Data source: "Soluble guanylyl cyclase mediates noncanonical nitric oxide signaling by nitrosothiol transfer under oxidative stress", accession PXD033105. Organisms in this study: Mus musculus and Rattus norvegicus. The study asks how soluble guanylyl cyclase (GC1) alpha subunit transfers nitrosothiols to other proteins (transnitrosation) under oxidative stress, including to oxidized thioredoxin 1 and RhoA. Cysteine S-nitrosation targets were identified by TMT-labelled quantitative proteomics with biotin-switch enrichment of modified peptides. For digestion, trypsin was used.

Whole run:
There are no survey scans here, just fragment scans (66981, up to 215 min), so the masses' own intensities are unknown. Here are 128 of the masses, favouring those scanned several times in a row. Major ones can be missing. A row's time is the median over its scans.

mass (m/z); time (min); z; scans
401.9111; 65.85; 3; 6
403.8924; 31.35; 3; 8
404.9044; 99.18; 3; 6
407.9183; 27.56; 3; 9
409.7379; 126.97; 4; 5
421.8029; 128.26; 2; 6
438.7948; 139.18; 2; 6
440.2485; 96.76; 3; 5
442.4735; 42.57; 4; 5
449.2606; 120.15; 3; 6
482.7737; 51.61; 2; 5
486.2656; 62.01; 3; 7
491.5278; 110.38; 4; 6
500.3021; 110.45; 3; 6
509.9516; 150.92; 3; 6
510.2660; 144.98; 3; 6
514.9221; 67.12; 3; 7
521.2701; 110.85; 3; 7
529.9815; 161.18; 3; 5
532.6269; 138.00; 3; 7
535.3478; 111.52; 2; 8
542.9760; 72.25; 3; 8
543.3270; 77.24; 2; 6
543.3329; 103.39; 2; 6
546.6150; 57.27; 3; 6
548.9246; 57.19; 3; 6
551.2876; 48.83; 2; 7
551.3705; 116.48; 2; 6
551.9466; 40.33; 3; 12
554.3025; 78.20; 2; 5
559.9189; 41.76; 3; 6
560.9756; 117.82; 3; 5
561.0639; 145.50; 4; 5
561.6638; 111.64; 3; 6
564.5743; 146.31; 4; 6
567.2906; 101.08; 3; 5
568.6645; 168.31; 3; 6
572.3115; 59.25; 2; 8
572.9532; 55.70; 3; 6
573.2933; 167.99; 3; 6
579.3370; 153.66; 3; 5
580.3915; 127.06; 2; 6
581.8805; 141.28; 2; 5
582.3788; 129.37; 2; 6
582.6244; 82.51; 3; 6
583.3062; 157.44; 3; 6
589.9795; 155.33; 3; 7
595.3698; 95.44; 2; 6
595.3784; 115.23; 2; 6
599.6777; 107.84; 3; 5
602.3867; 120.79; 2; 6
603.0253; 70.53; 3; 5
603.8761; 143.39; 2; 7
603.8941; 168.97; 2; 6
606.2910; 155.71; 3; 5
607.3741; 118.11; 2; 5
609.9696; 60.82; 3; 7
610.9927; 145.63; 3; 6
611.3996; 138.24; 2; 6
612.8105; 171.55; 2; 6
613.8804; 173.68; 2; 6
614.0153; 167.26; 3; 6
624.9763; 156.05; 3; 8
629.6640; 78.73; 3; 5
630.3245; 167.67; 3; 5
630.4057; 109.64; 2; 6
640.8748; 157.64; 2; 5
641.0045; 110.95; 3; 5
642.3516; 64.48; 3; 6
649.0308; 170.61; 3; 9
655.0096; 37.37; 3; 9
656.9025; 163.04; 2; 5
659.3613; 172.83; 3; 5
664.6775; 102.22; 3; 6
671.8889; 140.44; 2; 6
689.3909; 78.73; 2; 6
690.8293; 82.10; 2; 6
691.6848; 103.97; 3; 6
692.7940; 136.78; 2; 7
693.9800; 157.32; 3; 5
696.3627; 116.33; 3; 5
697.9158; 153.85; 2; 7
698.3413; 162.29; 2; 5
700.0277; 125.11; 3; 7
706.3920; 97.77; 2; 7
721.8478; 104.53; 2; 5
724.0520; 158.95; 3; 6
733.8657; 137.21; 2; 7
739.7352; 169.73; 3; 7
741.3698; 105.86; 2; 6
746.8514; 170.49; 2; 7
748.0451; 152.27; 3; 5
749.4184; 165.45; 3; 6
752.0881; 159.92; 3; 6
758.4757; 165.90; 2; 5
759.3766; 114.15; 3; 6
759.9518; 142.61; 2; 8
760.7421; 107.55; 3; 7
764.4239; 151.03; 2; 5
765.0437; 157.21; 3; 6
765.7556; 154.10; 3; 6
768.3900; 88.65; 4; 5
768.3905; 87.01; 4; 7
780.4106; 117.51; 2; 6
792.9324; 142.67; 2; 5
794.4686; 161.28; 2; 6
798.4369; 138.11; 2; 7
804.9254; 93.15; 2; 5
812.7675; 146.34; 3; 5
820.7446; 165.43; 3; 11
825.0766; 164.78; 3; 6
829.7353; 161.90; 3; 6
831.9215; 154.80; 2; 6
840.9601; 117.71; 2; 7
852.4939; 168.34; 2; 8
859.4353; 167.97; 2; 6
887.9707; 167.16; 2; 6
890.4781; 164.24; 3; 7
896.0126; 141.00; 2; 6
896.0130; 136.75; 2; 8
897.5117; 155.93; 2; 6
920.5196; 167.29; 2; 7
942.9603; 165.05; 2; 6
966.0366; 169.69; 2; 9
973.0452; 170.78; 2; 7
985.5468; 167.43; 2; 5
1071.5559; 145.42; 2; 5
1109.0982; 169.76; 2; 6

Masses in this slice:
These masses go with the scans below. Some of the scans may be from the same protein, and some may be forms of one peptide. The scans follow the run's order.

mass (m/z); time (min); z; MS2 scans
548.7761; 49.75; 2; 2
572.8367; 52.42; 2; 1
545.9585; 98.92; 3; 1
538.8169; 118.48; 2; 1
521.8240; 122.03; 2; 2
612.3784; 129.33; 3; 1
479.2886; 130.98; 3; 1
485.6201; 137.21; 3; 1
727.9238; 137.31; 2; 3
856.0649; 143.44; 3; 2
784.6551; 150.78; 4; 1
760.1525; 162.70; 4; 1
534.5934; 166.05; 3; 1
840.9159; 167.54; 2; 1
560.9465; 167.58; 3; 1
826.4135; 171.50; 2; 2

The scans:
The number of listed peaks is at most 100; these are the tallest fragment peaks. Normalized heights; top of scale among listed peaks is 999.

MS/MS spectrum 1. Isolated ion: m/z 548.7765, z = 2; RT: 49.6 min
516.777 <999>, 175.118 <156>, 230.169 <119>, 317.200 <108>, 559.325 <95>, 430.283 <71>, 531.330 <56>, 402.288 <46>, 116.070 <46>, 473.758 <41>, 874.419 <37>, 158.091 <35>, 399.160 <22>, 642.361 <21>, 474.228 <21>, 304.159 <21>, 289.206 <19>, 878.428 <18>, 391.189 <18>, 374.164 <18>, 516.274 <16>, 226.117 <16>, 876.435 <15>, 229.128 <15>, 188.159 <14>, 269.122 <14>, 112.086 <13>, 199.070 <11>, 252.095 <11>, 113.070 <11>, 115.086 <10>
Explained peaks: 175.118 -> y1 +R, 304.159 -> y2 +E, 391.189 -> y3 +S, 317.200 -> b1 +[+229.1629]-S, 430.283 -> b2 +L, 559.325 -> b3 +E, 158.091 -> y1-NH3, 374.164 -> y3-NH3, 474.228 -> y4-CH4SO, 642.361 -> b4-CH4SO, 289.206 -> a1, 402.288 -> a2, 531.330 -> a3, 516.777 -> parent-CH4SO(2+), 112.086 -> R-NH3 immonium, 230.169 -> whole tag
Potential peptides:
  [+229.1629]-SLEM[+15.9949]SER (secure, 99%)

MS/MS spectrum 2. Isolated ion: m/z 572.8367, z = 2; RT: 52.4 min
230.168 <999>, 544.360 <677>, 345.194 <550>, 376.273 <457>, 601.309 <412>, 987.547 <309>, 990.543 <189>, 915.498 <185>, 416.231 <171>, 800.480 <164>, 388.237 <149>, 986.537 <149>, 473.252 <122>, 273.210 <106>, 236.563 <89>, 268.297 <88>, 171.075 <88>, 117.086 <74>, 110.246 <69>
Explained peaks: 376.273 -> y1 +K[+229.1629], 544.360 -> y3 +PA, 800.480 -> y6 +AGQ, 345.194 -> b1 +[+229.1629]-D, 416.231 -> b2 +A, 473.252 -> b3 +G, 601.309 -> b4 +Q, 388.237 -> a2, 230.168 -> whole tag
Potential peptides:
  [+229.1629]-DAGQPAK[+229.1629] (secure, 98%)

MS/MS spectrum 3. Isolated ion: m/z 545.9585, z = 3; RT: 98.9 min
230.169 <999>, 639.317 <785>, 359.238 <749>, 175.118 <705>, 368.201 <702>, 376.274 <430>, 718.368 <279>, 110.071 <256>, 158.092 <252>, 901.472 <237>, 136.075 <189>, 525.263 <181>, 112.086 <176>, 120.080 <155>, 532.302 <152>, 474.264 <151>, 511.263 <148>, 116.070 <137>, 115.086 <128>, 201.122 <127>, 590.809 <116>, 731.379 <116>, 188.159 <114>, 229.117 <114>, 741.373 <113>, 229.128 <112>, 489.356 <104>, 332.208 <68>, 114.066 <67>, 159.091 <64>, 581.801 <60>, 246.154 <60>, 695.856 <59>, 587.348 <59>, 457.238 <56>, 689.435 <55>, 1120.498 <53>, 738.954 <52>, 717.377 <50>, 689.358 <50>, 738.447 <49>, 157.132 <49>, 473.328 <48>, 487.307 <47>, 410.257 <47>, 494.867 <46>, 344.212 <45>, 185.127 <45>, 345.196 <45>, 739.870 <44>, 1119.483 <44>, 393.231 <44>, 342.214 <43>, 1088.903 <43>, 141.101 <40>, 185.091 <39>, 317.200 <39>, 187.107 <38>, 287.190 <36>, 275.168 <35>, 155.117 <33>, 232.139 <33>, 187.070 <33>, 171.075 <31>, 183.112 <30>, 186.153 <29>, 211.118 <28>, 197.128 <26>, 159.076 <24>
Explained peaks: 175.118 -> y1 +R, 246.154 -> y2 +A, 359.238 -> y3 +L, 474.264 -> y4 +D, 587.348 -> y5 +L, 901.472 -> y9, 393.231 -> b1 +[+229.1629]-Y, 275.168 -> b2(2+) +R, 368.201 -> b4(2+) +AD, 525.263 -> b8(2+), 581.801 -> b9(2+) +L, 639.317 -> b10(2+) +D, 695.856 -> b11(2+) +L, 731.379 -> b12(2+) +A, 158.092 -> y1-NH3, 229.128 -> y2-NH3, 342.214 -> y3-NH3, 457.238 -> y4-NH3, 532.302 -> b2-NH3, 717.377 -> b4-H2O, 718.368 -> b4-NH3, 157.132 -> internal LA-CO, 159.076 -> internal AD-CO, 185.127 -> internal LA, 187.070 -> internal AD, 201.122 -> internal LD-CO, 229.117 -> internal LD, 112.086 -> R-NH3 immonium, 136.075 -> Y immonium, 230.169 -> whole tag
Potential peptides:
  [+229.1629]-YRADAGGELDLAR (secure, 99%)

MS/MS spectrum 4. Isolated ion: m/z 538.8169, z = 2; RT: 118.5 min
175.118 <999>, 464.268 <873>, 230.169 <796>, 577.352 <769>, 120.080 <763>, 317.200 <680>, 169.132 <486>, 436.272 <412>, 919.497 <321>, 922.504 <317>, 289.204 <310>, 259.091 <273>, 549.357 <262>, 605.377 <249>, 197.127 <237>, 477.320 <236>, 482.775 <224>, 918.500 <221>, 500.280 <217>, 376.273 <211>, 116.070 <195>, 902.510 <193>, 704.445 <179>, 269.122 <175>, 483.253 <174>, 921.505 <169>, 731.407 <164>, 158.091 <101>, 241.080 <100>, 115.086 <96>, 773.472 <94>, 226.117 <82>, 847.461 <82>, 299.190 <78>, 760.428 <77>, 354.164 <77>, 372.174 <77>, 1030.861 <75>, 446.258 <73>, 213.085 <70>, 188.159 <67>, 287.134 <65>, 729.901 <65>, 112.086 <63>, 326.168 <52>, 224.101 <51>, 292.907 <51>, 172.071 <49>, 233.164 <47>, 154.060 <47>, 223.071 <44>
Explained peaks: 175.118 -> y1 +R, 500.280 -> y4 +PVE, 760.428 -> y6 +FI, 317.200 -> b1 +[+229.1629]-S, 464.268 -> b2 +F, 577.352 -> b3 +I, 773.472 -> b5 +PV, 902.510 -> b6 +E, 158.091 -> y1-NH3, 287.134 -> y2-NH3, 483.253 -> y4-NH3, 446.258 -> b2-H2O, 289.204 -> a1, 436.272 -> a2, 549.357 -> a3, 169.132 -> internal PV-CO, 197.127 -> internal PV, 326.168 -> internal PVE, 112.086 -> R-NH3 immonium, 120.080 -> F immonium, 230.169 -> whole tag
Potential peptides:
  [+229.1629]-SFIPVER (uncertain, 55%)
  none of these (uncertain, 45%)

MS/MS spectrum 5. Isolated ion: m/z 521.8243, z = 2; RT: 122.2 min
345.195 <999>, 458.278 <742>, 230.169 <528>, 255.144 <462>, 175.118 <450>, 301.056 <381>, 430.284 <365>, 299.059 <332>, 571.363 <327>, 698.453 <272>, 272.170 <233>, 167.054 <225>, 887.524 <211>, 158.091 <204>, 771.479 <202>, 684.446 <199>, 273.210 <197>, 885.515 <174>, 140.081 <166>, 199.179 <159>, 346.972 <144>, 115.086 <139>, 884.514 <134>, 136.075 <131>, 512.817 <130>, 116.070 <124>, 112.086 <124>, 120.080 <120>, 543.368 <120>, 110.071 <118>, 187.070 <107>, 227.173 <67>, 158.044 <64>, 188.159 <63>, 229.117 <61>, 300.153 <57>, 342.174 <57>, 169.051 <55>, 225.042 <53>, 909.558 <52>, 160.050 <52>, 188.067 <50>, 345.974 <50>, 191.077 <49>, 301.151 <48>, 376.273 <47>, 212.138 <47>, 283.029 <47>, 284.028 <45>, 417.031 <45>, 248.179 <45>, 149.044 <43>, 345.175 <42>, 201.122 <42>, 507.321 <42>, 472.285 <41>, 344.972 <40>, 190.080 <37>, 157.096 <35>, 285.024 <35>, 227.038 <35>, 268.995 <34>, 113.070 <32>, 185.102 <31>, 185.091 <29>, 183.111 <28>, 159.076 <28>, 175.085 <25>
Explained peaks: 175.118 -> y1 +R, 272.170 -> y2 +P, 472.285 -> y4 +LS, 698.453 -> y6 +LI, 345.195 -> b1 +[+229.1629]-D, 458.278 -> b2 +L, 571.363 -> b3 +I, 684.446 -> b4 +L, 771.479 -> b5 +S, 158.091 -> y1-NH3, 255.144 -> y2-NH3, 342.174 -> y3-NH3, 430.284 -> a2, 543.368 -> a3, 512.817 -> parent-H2O(2+), 157.096 -> internal SP-CO, 183.111 -> internal LS-H2O, 185.091 -> internal SP, 199.179 -> internal LI-CO, 201.122 -> internal LS, 227.173 -> internal LI, 112.086 -> R-NH3 immonium, 230.169 -> whole tag
Potential peptides:
  [+229.1629]-DLILSPR (secure, 98%)

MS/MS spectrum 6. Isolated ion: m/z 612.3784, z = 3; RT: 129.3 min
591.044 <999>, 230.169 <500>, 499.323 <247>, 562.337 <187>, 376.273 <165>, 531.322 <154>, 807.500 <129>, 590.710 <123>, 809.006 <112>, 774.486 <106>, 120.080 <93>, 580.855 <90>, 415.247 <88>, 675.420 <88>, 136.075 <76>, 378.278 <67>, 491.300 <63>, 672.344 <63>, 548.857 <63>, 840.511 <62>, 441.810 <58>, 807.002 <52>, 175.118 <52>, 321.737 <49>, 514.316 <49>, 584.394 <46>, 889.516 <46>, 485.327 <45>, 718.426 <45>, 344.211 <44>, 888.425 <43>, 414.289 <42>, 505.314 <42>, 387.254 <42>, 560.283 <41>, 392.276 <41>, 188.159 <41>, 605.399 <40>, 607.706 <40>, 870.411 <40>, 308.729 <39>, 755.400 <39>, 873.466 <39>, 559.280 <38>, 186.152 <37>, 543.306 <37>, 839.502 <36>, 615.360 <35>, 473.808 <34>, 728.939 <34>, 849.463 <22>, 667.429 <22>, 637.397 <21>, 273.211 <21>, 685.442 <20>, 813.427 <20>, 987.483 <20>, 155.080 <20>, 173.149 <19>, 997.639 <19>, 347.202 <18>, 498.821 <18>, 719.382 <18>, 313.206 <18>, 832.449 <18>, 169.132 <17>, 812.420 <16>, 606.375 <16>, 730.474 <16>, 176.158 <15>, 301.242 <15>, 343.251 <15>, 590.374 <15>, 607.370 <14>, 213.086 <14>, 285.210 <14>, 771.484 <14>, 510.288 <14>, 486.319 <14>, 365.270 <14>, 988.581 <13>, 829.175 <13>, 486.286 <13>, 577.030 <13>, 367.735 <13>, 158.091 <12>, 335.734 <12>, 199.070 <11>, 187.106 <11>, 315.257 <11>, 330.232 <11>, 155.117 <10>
Explained peaks: 376.273 -> y1 +K[+229.1629], 505.314 -> y2 +E, 562.337 -> y3 +G, 675.420 -> y4 +I, 774.486 -> y5 +V, 889.516 -> y6 +D, 988.581 -> y7 +V, 367.735 -> b2(2+) +[+229.1629]-M[+15.9949]K[+229.1629], 473.808 -> b4(2+) +IV, 531.322 -> b5(2+) +D, 580.855 -> b6(2+) +V, 637.397 -> b7(2+) +I, 486.286 -> y7-NH3(2+), 997.639 -> b5-CH4SO, 591.044 -> parent-CH4SO(3+), 606.375 -> parent-H2O(3+), 230.169 -> whole tag
Potential peptides:
  [+229.1629]-M[+15.9949]K[+229.1629]IVDVIGEK[+229.1629] (secure, 99%)
Apparently also in the isolation window: [+229.1629]-NAVTQEFGPVPDTAR/3 at m/z 610.99, with 175.118 -> y1, 347.202 -> y3, 415.247 -> b2, 514.316 -> b3, 559.280 -> y5, 615.360 -> b4, 755.400 -> y7, 812.420 -> y8

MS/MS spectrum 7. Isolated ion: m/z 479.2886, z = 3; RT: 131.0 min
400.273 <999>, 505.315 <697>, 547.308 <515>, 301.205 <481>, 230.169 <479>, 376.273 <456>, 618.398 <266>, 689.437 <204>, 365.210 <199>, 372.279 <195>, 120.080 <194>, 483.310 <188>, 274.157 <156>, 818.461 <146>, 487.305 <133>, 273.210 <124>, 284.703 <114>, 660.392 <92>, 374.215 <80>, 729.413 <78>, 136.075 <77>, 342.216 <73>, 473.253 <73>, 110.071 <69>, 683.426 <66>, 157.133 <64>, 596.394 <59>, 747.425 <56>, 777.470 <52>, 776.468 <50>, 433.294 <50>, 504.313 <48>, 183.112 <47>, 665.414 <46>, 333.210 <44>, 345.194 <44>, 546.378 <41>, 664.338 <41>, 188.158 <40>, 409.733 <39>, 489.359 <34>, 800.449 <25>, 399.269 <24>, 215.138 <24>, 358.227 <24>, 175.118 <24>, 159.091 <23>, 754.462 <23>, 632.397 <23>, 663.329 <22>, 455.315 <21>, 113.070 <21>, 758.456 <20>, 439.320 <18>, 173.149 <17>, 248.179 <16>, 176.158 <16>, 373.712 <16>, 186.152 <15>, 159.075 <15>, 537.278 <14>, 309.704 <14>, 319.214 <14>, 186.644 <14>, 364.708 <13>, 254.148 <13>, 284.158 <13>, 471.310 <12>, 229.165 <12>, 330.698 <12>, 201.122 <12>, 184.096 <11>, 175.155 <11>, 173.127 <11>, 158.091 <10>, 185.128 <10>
Explained peaks: 376.273 -> y1 +K[+229.1629], 505.315 -> y2 +E, 618.398 -> y3 +I, 309.704 -> y3(2+), 689.437 -> y4 +A, 776.468 -> y5 +S, 301.205 -> b1 +[+229.1629]-A, 400.273 -> b2 +V, 547.308 -> b3 +M[+15.9949], 660.392 -> b4 +I, 747.425 -> b5 +S, 818.461 -> b6 +A, 487.305 -> y2-H2O, 758.456 -> y5-H2O, 483.310 -> b3-CH4SO, 596.394 -> b4-CH4SO, 683.426 -> b5-CH4SO, 729.413 -> b5-H2O, 754.462 -> b6-CH4SO, 800.449 -> b6-H2O, 273.210 -> a1, 372.279 -> a2, 632.397 -> a4, 157.133 -> internal AI-CO, 159.075 -> internal SA, 173.127 -> internal IS-CO, 183.112 -> internal IS-H2O, 185.128 -> internal AI, 201.122 -> internal IS, 230.169 -> whole tag
Potential peptides:
  [+229.1629]-AVM[+15.9949]ISAIEK[+229.1629] (secure, 99%)

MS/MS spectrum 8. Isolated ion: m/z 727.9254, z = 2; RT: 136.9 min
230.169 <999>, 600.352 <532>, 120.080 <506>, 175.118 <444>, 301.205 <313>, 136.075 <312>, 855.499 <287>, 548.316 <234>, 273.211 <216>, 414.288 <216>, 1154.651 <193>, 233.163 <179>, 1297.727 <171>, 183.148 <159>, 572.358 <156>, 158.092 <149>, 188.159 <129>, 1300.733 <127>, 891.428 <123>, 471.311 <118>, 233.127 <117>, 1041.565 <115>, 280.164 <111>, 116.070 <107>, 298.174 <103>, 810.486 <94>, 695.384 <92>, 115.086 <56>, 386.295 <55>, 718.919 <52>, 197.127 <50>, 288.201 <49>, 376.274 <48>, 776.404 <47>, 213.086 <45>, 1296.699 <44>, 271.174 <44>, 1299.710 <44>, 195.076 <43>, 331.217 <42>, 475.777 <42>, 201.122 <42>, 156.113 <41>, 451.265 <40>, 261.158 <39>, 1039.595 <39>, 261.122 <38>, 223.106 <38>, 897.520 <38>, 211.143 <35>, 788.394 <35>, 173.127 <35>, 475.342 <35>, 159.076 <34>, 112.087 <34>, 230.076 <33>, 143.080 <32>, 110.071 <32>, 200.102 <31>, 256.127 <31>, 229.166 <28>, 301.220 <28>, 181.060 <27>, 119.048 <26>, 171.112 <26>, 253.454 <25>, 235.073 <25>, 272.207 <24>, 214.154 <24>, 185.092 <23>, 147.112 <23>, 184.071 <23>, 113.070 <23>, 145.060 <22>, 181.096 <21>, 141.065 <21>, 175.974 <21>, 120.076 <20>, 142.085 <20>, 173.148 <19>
Explained peaks: 175.118 -> y1 +R, 288.201 -> y2 +L, 855.499 -> y8, 1041.565 -> y10 +GE, 1154.651 -> y11 +L, 301.205 -> b1 +[+229.1629]-A, 414.288 -> b2 +L, 471.311 -> b3 +G, 600.352 -> b4 +E, 810.486 -> b6 +PL, 897.520 -> b7 +S, 1039.595 -> b9 +AA, 158.092 -> y1-NH3, 271.174 -> y2-NH3, 273.211 -> a1, 386.295 -> a2, 572.358 -> a4, 718.919 -> parent-H2O(2+), 280.164 -> internal PLS-H2O, 298.174 -> internal PLS, 112.087 -> R-NH3 immonium, 230.169 -> whole tag
Potential peptides:
  [+229.1629]-ALGEPLSAAQLR (secure, 99%)

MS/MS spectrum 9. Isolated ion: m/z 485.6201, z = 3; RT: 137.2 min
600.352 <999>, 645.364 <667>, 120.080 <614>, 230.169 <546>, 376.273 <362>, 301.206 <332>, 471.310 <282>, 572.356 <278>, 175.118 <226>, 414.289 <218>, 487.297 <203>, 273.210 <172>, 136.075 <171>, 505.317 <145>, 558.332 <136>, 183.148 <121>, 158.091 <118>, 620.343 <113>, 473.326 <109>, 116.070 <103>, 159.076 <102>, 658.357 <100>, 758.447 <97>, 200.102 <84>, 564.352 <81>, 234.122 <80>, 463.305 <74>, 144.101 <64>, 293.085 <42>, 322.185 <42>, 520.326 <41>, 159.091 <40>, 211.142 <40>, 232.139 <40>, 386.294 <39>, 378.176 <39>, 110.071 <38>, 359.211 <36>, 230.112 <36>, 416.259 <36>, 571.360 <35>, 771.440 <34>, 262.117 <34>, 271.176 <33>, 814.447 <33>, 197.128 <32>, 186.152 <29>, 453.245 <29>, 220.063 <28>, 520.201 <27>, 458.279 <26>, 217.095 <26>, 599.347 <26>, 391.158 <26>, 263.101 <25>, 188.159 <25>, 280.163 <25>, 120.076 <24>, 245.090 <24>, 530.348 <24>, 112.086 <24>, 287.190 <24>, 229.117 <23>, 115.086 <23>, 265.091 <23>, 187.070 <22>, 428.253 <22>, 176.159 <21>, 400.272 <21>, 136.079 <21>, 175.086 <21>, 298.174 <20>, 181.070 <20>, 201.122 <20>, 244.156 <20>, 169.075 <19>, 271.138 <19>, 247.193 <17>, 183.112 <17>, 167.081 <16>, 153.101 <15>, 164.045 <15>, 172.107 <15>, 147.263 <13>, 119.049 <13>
Same neutral mass as scan 8, in a different charge state and at about the same time. Recurring here: scan 8's b1, b2, b3, b4 and y1.
Explained peaks: 175.118 -> y1 +R, 416.259 -> y3 +QL, 487.297 -> y4 +A, 558.332 -> y5 +A, 645.364 -> y6 +S, 758.447 -> y7 +L, 428.253 -> y8(2+) +P, 301.206 -> b1 +[+229.1629]-A, 414.289 -> b2 +L, 471.310 -> b3 +G, 600.352 -> b4 +E, 158.091 -> y1-NH3, 271.176 -> y2-NH3, 273.210 -> a1, 386.294 -> a2, 572.356 -> a4, 159.076 -> internal SA, 172.107 -> internal AQ-CO, 183.112 -> internal LS-H2O, 183.148 -> internal PL-CO, 187.070 -> internal GE, 200.102 -> internal AQ, 201.122 -> internal LS, 211.142 -> internal PL, 230.112 -> internal SAA, 271.138 -> internal AAQ, 280.163 -> internal PLS-H2O, 298.174 -> internal PLS, 112.086 -> R-NH3 immonium, 230.169 -> whole tag
Potential peptides:
  [+229.1629]-ALGEPLSAAQLR (secure, 99%)

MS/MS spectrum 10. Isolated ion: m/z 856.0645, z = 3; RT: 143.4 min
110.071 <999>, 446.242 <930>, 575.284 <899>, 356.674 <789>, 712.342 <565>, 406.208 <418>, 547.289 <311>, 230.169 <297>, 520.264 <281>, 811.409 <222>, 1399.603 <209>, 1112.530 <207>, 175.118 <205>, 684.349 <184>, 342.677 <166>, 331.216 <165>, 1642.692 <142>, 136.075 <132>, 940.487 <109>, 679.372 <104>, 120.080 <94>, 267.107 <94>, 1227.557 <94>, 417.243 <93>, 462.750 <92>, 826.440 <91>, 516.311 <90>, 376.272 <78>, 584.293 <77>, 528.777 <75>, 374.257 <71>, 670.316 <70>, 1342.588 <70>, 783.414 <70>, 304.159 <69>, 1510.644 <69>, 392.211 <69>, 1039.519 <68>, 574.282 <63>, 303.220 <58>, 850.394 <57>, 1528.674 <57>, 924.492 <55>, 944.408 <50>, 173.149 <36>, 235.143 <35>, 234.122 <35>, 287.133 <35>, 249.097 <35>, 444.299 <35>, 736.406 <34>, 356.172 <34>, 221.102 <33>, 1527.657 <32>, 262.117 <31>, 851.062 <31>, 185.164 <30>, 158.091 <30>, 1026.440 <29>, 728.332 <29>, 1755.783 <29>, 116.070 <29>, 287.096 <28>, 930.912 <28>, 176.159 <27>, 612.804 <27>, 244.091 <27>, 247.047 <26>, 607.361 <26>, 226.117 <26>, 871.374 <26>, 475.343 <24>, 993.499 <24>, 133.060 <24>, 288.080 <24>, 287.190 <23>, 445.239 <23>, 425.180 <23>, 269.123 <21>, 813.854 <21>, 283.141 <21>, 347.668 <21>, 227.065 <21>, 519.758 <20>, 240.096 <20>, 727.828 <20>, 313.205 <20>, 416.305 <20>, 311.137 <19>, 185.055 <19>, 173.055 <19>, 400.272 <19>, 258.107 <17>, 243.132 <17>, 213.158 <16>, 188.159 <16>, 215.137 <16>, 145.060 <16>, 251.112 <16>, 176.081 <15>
Explained peaks: 175.118 -> y1 +R, 304.159 -> y2 +E, 417.243 -> y3 +I, 516.311 -> y4 +V, 679.372 -> y5 +Y, 826.440 -> y6 +F, 940.487 -> y7 +N, 1112.530 -> y9 +GD, 1227.557 -> y10 +D, 1342.588 -> y11 +D, 1399.603 -> y12 +G, 1527.657 -> y13 +Q, 1642.692 -> y14 +D, 1755.783 -> y15 +I, 331.216 -> b1 +[+229.1629]-T, 446.242 -> b2 +D, 575.284 -> b3 +E, 712.342 -> b4 +H, 356.674 -> b4(2+), 811.409 -> b5 +V, 406.208 -> b5(2+), 924.492 -> b6 +I, 462.750 -> b6(2+), 1039.519 -> b7 +D, 520.264 -> b7(2+), 584.293 -> b8(2+) +Q, 612.804 -> b9(2+) +G, 670.316 -> b10(2+) +D, 727.828 -> b11(2+) +D, 813.854 -> b13(2+) +GD, 944.408 -> b15(2+) +NF, 158.091 -> y1-NH3, 287.133 -> y2-NH3, 1510.644 -> y13-NH3, 347.668 -> b4-H2O(2+), 303.220 -> a1, 547.289 -> a3, 684.349 -> a4, 783.414 -> a5, 850.394 -> parent-NH3(3+), 145.060 -> internal GD-CO, 173.055 -> internal GD, 185.164 -> internal VI-CO, 213.158 -> internal VI, 215.137 -> internal IE-CO, 234.122 -> internal NF-CO, 243.132 -> internal IE, 244.091 -> internal DQ, 249.097 -> internal EH-H2O, 262.117 -> internal NF, 267.107 -> internal EH, 283.141 -> internal FY-CO, 287.096 -> internal GDN, 288.080 -> internal GDD, 311.137 -> internal FY, 425.180 -> internal NFY, 110.071 -> H immonium, 120.080 -> F immonium, 136.075 -> Y immonium, 230.169 -> whole tag, 728.332 -> b11(2+) isotope
Potential peptides:
  [+229.1629]-TDEHVIDQGDDGDNFYVIER (secure, 99%)

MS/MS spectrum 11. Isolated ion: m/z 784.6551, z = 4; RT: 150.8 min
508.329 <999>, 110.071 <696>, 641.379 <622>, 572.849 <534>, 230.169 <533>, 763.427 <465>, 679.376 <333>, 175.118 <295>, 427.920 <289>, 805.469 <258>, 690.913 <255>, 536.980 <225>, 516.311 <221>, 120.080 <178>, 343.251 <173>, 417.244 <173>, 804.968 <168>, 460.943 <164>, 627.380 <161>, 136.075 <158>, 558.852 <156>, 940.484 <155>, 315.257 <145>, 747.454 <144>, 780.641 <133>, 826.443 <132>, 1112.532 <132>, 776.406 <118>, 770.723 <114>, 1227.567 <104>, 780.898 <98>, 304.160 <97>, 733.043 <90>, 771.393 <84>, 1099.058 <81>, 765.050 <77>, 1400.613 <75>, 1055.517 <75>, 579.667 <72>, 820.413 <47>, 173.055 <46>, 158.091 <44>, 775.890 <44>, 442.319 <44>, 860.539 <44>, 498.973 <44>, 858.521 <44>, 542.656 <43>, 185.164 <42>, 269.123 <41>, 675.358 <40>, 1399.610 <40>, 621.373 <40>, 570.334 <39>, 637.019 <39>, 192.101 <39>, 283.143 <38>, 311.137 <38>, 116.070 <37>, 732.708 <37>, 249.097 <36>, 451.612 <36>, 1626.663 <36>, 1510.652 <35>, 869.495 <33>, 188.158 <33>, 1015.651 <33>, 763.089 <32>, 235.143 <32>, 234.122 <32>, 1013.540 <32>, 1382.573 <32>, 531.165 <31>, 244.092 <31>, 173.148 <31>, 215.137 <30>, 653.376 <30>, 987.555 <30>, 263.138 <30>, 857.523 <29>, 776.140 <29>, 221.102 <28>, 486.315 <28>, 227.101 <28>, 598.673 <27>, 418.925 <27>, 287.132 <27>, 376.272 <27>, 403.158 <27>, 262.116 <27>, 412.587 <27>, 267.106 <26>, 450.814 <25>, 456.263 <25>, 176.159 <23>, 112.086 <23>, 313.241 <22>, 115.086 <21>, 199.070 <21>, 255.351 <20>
Compared with scan 10, the neutral mass is about 569.42 Da heavier. The peaks in common include scan 10's y3, y4, y5, y6, y7, y9, y10 and y12. Moved by the same mass, divided by the ion's charge: that scan's b2 to 1015.651 (b5 here), b4(2+) to 641.379 (b7(2+) here), b5(2+) to 690.913 (b8(2+) here), b6(2+) to 747.454 (b9(2+) here), b7(2+) to 804.968 (b10(2+) here).
Explained peaks: 175.118 -> y1 +R, 304.160 -> y2 +E, 417.244 -> y3 +I, 516.311 -> y4 +V, 679.376 -> y5 +Y, 826.443 -> y6 +F, 940.484 -> y7 +N, 1055.517 -> y8 +D, 1112.532 -> y9 +G, 1227.567 -> y10 +D, 1399.610 -> y12 +GD, 343.251 -> b1 +[+229.1629]-I, 442.319 -> b2 +V, 450.814 -> b4(2+) +K[+229.1629]T, 1015.651 -> b5 +D, 508.329 -> b5(2+), 572.849 -> b6(2+) +E, 641.379 -> b7(2+) +H, 427.920 -> b7(3+), 690.913 -> b8(2+) +V, 460.943 -> b8(3+), 747.454 -> b9(2+) +I, 804.968 -> b10(2+) +D, 536.980 -> b10(3+), 579.667 -> b11(3+) +Q, 598.673 -> b12(3+) +G, 637.019 -> b13(3+) +D, 675.358 -> b14(3+) +D, 732.708 -> b16(3+) +GD, 770.723 -> b17(3+) +N, 158.091 -> y1-NH3, 287.132 -> y2-NH3, 1382.573 -> y12-NH3, 315.257 -> a1, 173.055 -> internal GD, 234.122 -> internal NF-CO, 235.143 -> internal YV-CO, 244.092 -> internal DQ, 249.097 -> internal EH-H2O, 262.116 -> internal NF, 263.138 -> internal YV, 267.106 -> internal EH, 283.143 -> internal FY-CO, 311.137 -> internal FY, 110.071 -> H immonium, 112.086 -> R-NH3 immonium, 120.080 -> F immonium, 136.075 -> Y immonium, 230.169 -> whole tag, 733.043 -> b16(3+) isotope, 805.469 -> b10(2+) isotope
Potential peptides:
  [+229.1629]-IVK[+229.1629]TDEHVIDQGDDGDNFYVIER (secure, 99%)

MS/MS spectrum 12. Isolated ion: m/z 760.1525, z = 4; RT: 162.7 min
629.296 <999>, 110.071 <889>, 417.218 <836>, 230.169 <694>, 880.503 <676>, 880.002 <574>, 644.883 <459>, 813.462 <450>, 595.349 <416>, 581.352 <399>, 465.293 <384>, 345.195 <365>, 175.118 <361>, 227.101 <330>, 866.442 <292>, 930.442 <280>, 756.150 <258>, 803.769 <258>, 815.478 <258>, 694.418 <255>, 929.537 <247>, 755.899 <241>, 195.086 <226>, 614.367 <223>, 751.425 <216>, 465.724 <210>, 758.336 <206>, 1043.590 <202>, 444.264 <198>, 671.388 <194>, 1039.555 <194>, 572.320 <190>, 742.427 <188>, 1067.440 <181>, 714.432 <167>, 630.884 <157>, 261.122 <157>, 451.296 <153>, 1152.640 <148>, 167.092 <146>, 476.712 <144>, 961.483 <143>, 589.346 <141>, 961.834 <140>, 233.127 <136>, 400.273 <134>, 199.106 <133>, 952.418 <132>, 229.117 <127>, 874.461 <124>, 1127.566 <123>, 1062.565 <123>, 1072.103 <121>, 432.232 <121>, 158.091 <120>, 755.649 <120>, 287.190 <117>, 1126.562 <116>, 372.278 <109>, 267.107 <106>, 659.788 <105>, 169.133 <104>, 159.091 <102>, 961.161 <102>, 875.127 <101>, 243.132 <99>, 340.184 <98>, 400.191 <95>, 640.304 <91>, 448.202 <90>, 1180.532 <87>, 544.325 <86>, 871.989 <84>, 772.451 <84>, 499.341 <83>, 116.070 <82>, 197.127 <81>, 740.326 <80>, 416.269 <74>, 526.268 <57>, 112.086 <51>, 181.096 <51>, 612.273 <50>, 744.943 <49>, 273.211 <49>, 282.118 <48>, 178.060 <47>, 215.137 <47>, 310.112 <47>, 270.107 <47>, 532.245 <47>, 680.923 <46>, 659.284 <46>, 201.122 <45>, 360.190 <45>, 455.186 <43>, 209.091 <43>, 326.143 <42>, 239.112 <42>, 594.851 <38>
Explained peaks: 175.118 -> y1 +R, 417.218 -> y4 +GGQ, 532.245 -> y5 +D, 629.296 -> y6 +P, 758.336 -> y7 +E, 448.202 -> y8(2+) +H, 952.418 -> y9 +G, 476.712 -> y9(2+), 1067.440 -> y10 +D, 1180.532 -> y11 +L, 640.304 -> y12(2+) +V, 345.195 -> b1 +[+229.1629]-D, 444.264 -> b2 +V, 572.320 -> b3 +Q, 465.293 -> b4(2+) +K[+229.1629], 595.349 -> b6(2+) +PY, 644.883 -> b7(2+) +V, 694.418 -> b8(2+) +V, 815.478 -> b10(2+) +EL, 880.002 -> b11(2+) +E, 929.537 -> b12(2+) +V, 1043.590 -> b14(2+) +LD, 1072.103 -> b15(2+) +G, 803.769 -> b17(3+) +HE, 874.461 -> b19(3+) +PD, 158.091 -> y1-NH3, 400.191 -> y4-NH3, 612.273 -> y6-NH3, 740.326 -> y7-H2O, 416.269 -> a2, 544.325 -> a3, 755.649 -> parent-H2O(4+), 755.899 -> parent-NH3(4+), 167.092 -> internal GH-CO, 195.086 -> internal GH, 199.106 -> internal EP-CO, 201.122 -> internal VE-CO, 209.091 -> internal EP-H2O, 215.137 -> internal EL-CO, 227.101 -> internal EP, 229.117 -> internal VE, 233.127 -> internal PY-CO, 239.112 -> internal HE-CO, 243.132 -> internal EL, 261.122 -> internal PY, 267.107 -> internal HE, 270.107 -> internal PDG, 310.112 -> internal DGH, 360.190 -> internal PYV, 455.186 -> internal PDGGQ, 110.071 -> H immonium, 112.086 -> R-NH3 immonium, 230.169 -> whole tag, 756.150 -> parent-NH3(4+) isotope, 880.503 -> b11(2+) isotope
Potential peptides:
  [+229.1629]-DVQK[+229.1629]PYVVELEVLDGHEPDGGQR (secure, 99%)

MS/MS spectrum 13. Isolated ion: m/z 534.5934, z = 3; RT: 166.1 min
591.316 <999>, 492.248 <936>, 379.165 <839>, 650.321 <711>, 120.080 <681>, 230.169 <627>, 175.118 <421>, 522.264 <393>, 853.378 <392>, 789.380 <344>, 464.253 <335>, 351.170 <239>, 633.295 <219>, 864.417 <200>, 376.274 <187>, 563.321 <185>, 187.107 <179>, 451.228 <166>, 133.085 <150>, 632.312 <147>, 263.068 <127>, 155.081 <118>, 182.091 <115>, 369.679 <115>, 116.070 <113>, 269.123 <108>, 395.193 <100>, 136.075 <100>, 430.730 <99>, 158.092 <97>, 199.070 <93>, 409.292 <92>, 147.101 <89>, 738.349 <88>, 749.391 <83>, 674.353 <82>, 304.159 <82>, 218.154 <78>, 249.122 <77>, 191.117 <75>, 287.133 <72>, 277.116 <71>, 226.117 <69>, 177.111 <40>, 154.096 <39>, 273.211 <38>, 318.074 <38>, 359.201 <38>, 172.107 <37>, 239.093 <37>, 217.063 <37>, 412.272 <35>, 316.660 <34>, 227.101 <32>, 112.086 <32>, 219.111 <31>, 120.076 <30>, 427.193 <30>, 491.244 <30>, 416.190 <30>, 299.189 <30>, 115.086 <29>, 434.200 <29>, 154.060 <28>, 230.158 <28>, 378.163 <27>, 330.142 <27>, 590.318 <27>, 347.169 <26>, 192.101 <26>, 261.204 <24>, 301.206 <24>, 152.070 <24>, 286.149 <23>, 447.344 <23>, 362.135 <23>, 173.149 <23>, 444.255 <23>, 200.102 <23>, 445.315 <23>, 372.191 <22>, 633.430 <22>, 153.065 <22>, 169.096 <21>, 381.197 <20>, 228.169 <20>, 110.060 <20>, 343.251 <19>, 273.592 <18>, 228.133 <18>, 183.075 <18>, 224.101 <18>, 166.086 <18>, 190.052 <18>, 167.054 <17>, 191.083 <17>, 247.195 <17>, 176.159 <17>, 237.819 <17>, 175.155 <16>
Explained peaks: 175.118 -> y1 +R, 304.159 -> y2 +E, 451.228 -> y3 +F, 226.117 -> y3(2+), 522.264 -> y4 +A, 650.321 -> y5 +Q, 749.391 -> y6 +V, 864.417 -> y7 +D, 379.165 -> b1 +[+229.1629]-C[+45.9877], 492.248 -> b2 +L, 591.316 -> b3 +V, 738.349 -> b4 +M[+15.9949], 853.378 -> b5 +D, 158.092 -> y1-NH3, 286.149 -> y2-H2O, 287.133 -> y2-NH3, 434.200 -> y3-NH3, 632.312 -> y5-H2O, 633.295 -> y5-NH3, 316.660 -> y5-H2O(2+), 674.353 -> b4-CH4SO, 789.380 -> b5-CH4SO, 351.170 -> a1, 464.253 -> a2, 563.321 -> a3, 172.107 -> internal QA-CO, 191.117 -> internal AF-CO, 200.102 -> internal QA, 219.111 -> internal AF, 228.133 -> internal VQ, 249.122 -> internal FE-CO, 263.068 -> internal M[+15.9949]D, 277.116 -> internal FE, 347.169 -> internal QAF, 362.135 -> internal VM[+15.9949]D, 112.086 -> R-NH3 immonium, 120.080 -> F immonium, 230.169 -> whole tag
Potential peptides:
  [+229.1629]-C[+45.9877]LVM[+15.9949]DVQAFER (secure, 99%)

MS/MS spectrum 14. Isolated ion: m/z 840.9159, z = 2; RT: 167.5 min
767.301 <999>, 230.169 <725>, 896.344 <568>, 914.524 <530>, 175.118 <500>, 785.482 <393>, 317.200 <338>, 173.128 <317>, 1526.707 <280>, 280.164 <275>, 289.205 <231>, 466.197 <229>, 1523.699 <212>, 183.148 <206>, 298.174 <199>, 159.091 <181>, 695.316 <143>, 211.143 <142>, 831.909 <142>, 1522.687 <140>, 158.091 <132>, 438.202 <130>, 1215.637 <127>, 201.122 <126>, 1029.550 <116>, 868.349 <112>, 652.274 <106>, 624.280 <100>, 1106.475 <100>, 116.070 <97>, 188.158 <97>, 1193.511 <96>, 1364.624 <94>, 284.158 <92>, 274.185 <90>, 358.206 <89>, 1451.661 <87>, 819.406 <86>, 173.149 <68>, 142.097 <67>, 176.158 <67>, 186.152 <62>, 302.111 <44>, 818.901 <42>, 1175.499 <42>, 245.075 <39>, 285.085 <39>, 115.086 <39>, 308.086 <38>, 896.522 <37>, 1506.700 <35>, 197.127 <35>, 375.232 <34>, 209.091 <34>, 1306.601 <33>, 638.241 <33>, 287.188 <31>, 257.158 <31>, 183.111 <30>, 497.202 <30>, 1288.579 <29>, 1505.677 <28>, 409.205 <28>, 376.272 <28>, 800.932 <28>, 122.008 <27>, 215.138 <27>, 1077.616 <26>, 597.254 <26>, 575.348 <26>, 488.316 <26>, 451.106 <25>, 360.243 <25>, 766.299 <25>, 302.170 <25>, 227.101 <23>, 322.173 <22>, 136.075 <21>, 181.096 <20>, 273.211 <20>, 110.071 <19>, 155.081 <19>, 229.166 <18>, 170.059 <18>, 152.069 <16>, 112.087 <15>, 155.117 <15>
Explained peaks: 175.118 -> y1 +R, 274.185 -> y2 +V, 375.232 -> y3 +T, 488.316 -> y4 +I, 575.348 -> y5 +S, 785.482 -> y7 +PL, 914.524 -> y8 +E, 1029.550 -> y9 +D, 1215.637 -> y10 +W, 1364.624 -> y11 +C[+45.9877], 317.200 -> b1 +[+229.1629]-S, 466.197 -> b2 +C[+45.9877], 652.274 -> b3 +W, 767.301 -> b4 +D, 896.344 -> b5 +E, 1106.475 -> b7 +PL, 1193.511 -> b8 +S, 1306.601 -> b9 +I, 1506.700 -> b11 +TV, 158.091 -> y1-NH3, 257.158 -> y2-NH3, 358.206 -> y3-NH3, 896.522 -> y8-H2O, 1175.499 -> b8-H2O, 1288.579 -> b9-H2O, 289.205 -> a1, 438.202 -> a2, 624.280 -> a3, 868.349 -> a5, 831.909 -> parent-H2O(2+), 173.128 -> internal LS-CO, 183.111 -> internal LS-H2O, 183.148 -> internal PL-CO, 197.127 -> internal IT-H2O, 201.122 -> internal LS, 209.091 -> internal EP-H2O, 211.143 -> internal PL, 215.138 -> internal IT, 227.101 -> internal EP, 245.075 -> internal DE, 280.164 -> internal PLS-H2O, 284.158 -> internal SIT-H2O, 298.174 -> internal PLS, 302.111 -> internal WD, 302.170 -> internal SIT, 451.106 -> internal C[+45.9877]WD, 112.087 -> R-NH3 immonium, 159.091 -> W immonium, 230.169 -> whole tag
Potential peptides:
  [+229.1629]-SC[+45.9877]WDEPLSITVR (secure, 99%)

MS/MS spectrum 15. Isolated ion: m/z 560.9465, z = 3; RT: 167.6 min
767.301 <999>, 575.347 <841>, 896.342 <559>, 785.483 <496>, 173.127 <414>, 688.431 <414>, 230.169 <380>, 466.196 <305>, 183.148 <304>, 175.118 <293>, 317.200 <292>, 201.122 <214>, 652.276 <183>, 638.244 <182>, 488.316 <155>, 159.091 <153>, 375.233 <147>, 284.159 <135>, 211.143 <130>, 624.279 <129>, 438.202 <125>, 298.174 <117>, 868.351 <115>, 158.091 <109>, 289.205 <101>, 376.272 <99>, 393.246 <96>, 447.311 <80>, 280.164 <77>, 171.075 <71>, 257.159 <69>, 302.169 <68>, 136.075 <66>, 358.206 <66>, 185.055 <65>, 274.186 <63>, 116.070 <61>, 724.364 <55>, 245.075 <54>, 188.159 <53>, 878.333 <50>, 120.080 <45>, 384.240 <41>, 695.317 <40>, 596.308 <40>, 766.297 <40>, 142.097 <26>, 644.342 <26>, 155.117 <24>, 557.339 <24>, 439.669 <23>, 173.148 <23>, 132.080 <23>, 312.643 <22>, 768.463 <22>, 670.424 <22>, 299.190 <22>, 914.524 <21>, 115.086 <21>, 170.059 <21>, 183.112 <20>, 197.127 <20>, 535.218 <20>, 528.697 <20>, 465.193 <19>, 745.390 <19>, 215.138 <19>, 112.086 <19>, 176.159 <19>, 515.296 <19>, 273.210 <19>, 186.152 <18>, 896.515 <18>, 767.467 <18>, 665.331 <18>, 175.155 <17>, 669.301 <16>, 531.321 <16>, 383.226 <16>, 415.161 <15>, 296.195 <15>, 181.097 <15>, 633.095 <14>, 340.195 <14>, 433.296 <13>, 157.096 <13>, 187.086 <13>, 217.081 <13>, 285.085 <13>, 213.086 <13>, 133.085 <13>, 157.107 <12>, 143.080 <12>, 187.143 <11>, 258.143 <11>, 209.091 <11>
The same neutral mass as scan 14, in a different charge state and at about the same time. The peaks in common include scan 14's b5, y1, y2, y3, y4, y5, y7 and y8.
Explained peaks: 175.118 -> y1 +R, 274.186 -> y2 +V, 375.233 -> y3 +T, 488.316 -> y4 +I, 575.347 -> y5 +S, 688.431 -> y6 +L, 785.483 -> y7 +P, 393.246 -> y7(2+), 914.524 -> y8 +E, 317.200 -> b1 +[+229.1629]-S, 466.196 -> b2 +C[+45.9877], 652.276 -> b3 +W, 767.301 -> b4 +D, 896.342 -> b5 +E, 157.107 -> y1-H2O, 158.091 -> y1-NH3, 257.159 -> y2-NH3, 358.206 -> y3-NH3, 557.339 -> y5-H2O, 670.424 -> y6-H2O, 767.467 -> y7-H2O, 768.463 -> y7-NH3, 384.240 -> y7-H2O(2+), 896.515 -> y8-H2O, 878.333 -> b5-H2O, 289.205 -> a1, 438.202 -> a2, 624.279 -> a3, 868.351 -> a5, 173.127 -> internal LS-CO, 183.112 -> internal LS-H2O, 183.148 -> internal PL-CO, 187.143 -> internal IT-CO, 197.127 -> internal IT-H2O, 201.122 -> internal LS, 211.143 -> internal PL, 215.138 -> internal IT, 217.081 -> internal DE-CO, 245.075 -> internal DE, 280.164 -> internal PLS-H2O, 284.159 -> internal SIT-H2O, 298.174 -> internal PLS, 302.169 -> internal SIT, 112.086 -> R-NH3 immonium, 159.091 -> W immonium, 230.169 -> whole tag
Potential peptides:
  [+229.1629]-SC[+45.9877]WDEPLSITVR (secure, 99%)

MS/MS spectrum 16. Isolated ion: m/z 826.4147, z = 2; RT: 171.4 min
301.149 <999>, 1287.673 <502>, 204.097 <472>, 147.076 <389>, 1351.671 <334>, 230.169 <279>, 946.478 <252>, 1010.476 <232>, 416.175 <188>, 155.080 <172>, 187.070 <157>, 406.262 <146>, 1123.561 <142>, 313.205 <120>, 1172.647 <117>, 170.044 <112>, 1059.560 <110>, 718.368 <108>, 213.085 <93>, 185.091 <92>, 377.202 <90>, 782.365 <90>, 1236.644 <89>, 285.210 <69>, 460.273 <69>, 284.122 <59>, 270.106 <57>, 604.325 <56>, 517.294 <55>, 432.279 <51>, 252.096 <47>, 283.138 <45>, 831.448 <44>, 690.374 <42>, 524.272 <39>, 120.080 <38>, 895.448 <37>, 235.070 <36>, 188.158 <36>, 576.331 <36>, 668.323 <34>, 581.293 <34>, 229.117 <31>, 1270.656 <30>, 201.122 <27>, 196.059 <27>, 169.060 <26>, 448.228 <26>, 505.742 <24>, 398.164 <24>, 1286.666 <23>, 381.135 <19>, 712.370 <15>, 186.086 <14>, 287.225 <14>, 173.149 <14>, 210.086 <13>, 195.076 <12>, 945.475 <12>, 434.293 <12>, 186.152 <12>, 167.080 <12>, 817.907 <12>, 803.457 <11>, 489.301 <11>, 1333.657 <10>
Explained peaks: 147.076 -> y1 +Q, 204.097 -> y2 +G, 301.149 -> y3 +P, 416.175 -> y4 +D, 377.202 -> b1 +[+229.1629]-M[+15.9949], 524.272 -> b2 +F, 581.293 -> b3 +G, 668.323 -> b4 +S, 782.365 -> b5 +N, 895.448 -> b6 +L, 1010.476 -> b7 +D, 1123.561 -> b8 +L, 1236.644 -> b9 +L, 1351.671 -> b10 +D, 186.086 -> y2-H2O, 187.070 -> y2-NH3, 283.138 -> y3-H2O, 284.122 -> y3-NH3, 398.164 -> y4-H2O, 460.273 -> b2-CH4SO, 517.294 -> b3-CH4SO, 604.325 -> b4-CH4SO, 718.368 -> b5-CH4SO, 831.448 -> b6-CH4SO, 946.478 -> b7-CH4SO, 1059.560 -> b8-CH4SO, 1172.647 -> b9-CH4SO, 1287.673 -> b10-CH4SO, 1333.657 -> b10-H2O, 155.080 -> internal PG, 185.091 -> internal DP-CO, 201.122 -> internal LD-CO, 213.085 -> internal DP, 229.117 -> internal LD, 270.106 -> internal DPG, 120.080 -> F immonium, 230.169 -> whole tag
Potential peptides:
  [+229.1629]-M[+15.9949]FGSNLDLLDPGQ (probable, 90%)

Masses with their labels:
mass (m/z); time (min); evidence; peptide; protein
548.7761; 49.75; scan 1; [+229.1629]-SLEM[+15.9949]SER; Prkar2a
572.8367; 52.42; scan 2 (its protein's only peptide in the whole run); [+229.1629]-DAGQPAK[+229.1629]; Brix1 (rests on one peptide)
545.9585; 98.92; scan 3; [+229.1629]-YRADAGGELDLAR; Acot2
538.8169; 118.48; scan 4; [+229.1629]-SFIPVER (uncertain); Acot2 (or a close relative), if the peptide is right
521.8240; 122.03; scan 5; [+229.1629]-DLILSPR; Sf3b3
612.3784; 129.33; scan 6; [+229.1629]-M[+15.9949]K[+229.1629]IVDVIGEK[+229.1629]; Prkar2a
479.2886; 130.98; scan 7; [+229.1629]-AVM[+15.9949]ISAIEK[+229.1629]; Sf3b3
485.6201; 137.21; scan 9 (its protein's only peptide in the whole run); [+229.1629]-ALGEPLSAAQLR; Chpt1 (rests on one peptide)
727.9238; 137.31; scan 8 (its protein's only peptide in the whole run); [+229.1629]-ALGEPLSAAQLR; Chpt1 (rests on one peptide)
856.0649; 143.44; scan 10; [+229.1629]-TDEHVIDQGDDGDNFYVIER; Prkar2a
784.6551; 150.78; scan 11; [+229.1629]-IVK[+229.1629]TDEHVIDQGDDGDNFYVIER; Prkar2a
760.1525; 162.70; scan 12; [+229.1629]-DVQK[+229.1629]PYVVELEVLDGHEPDGGQR; Acot2
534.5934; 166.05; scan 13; [+229.1629]-C[+45.9877]LVM[+15.9949]DVQAFER; Prkar2a
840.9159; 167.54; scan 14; [+229.1629]-SC[+45.9877]WDEPLSITVR; Acot2 (or a close relative)
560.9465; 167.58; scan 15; [+229.1629]-SC[+45.9877]WDEPLSITVR; Acot2 (or a close relative)
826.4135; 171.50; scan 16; [+229.1629]-M[+15.9949]FGSNLDLLDPGQ; Prkar2a

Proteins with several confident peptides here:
- Scans 1, 6, 10, 11, 13 and 16: 6 peptides of cAMP-dependent protein kinase type II-alpha regulatory subunit (Prkar2a, P12368, Rattus norvegicus). These scans cover residues 156-178, 261-277, 356-366 and 389-401 of its 401 residues.
- Scans 3, 12, 14 and 15: 3 peptides of Acyl-coenzyme A thioesterase 2, mitochondrial (Acot2, O55171, Rattus norvegicus). These scans cover residues 54-65, 93-105 and 138-160 of its 453 residues. 1 of the peptides could also come from a close relative. Scan 4 may belong here too.
- Scans 5 and 7: 2 peptides of Splicing factor 3B subunit 3 (Sf3b3, Q921M3, Mus musculus). These scans cover residues 129-137 and 912-918 of its 1217 residues.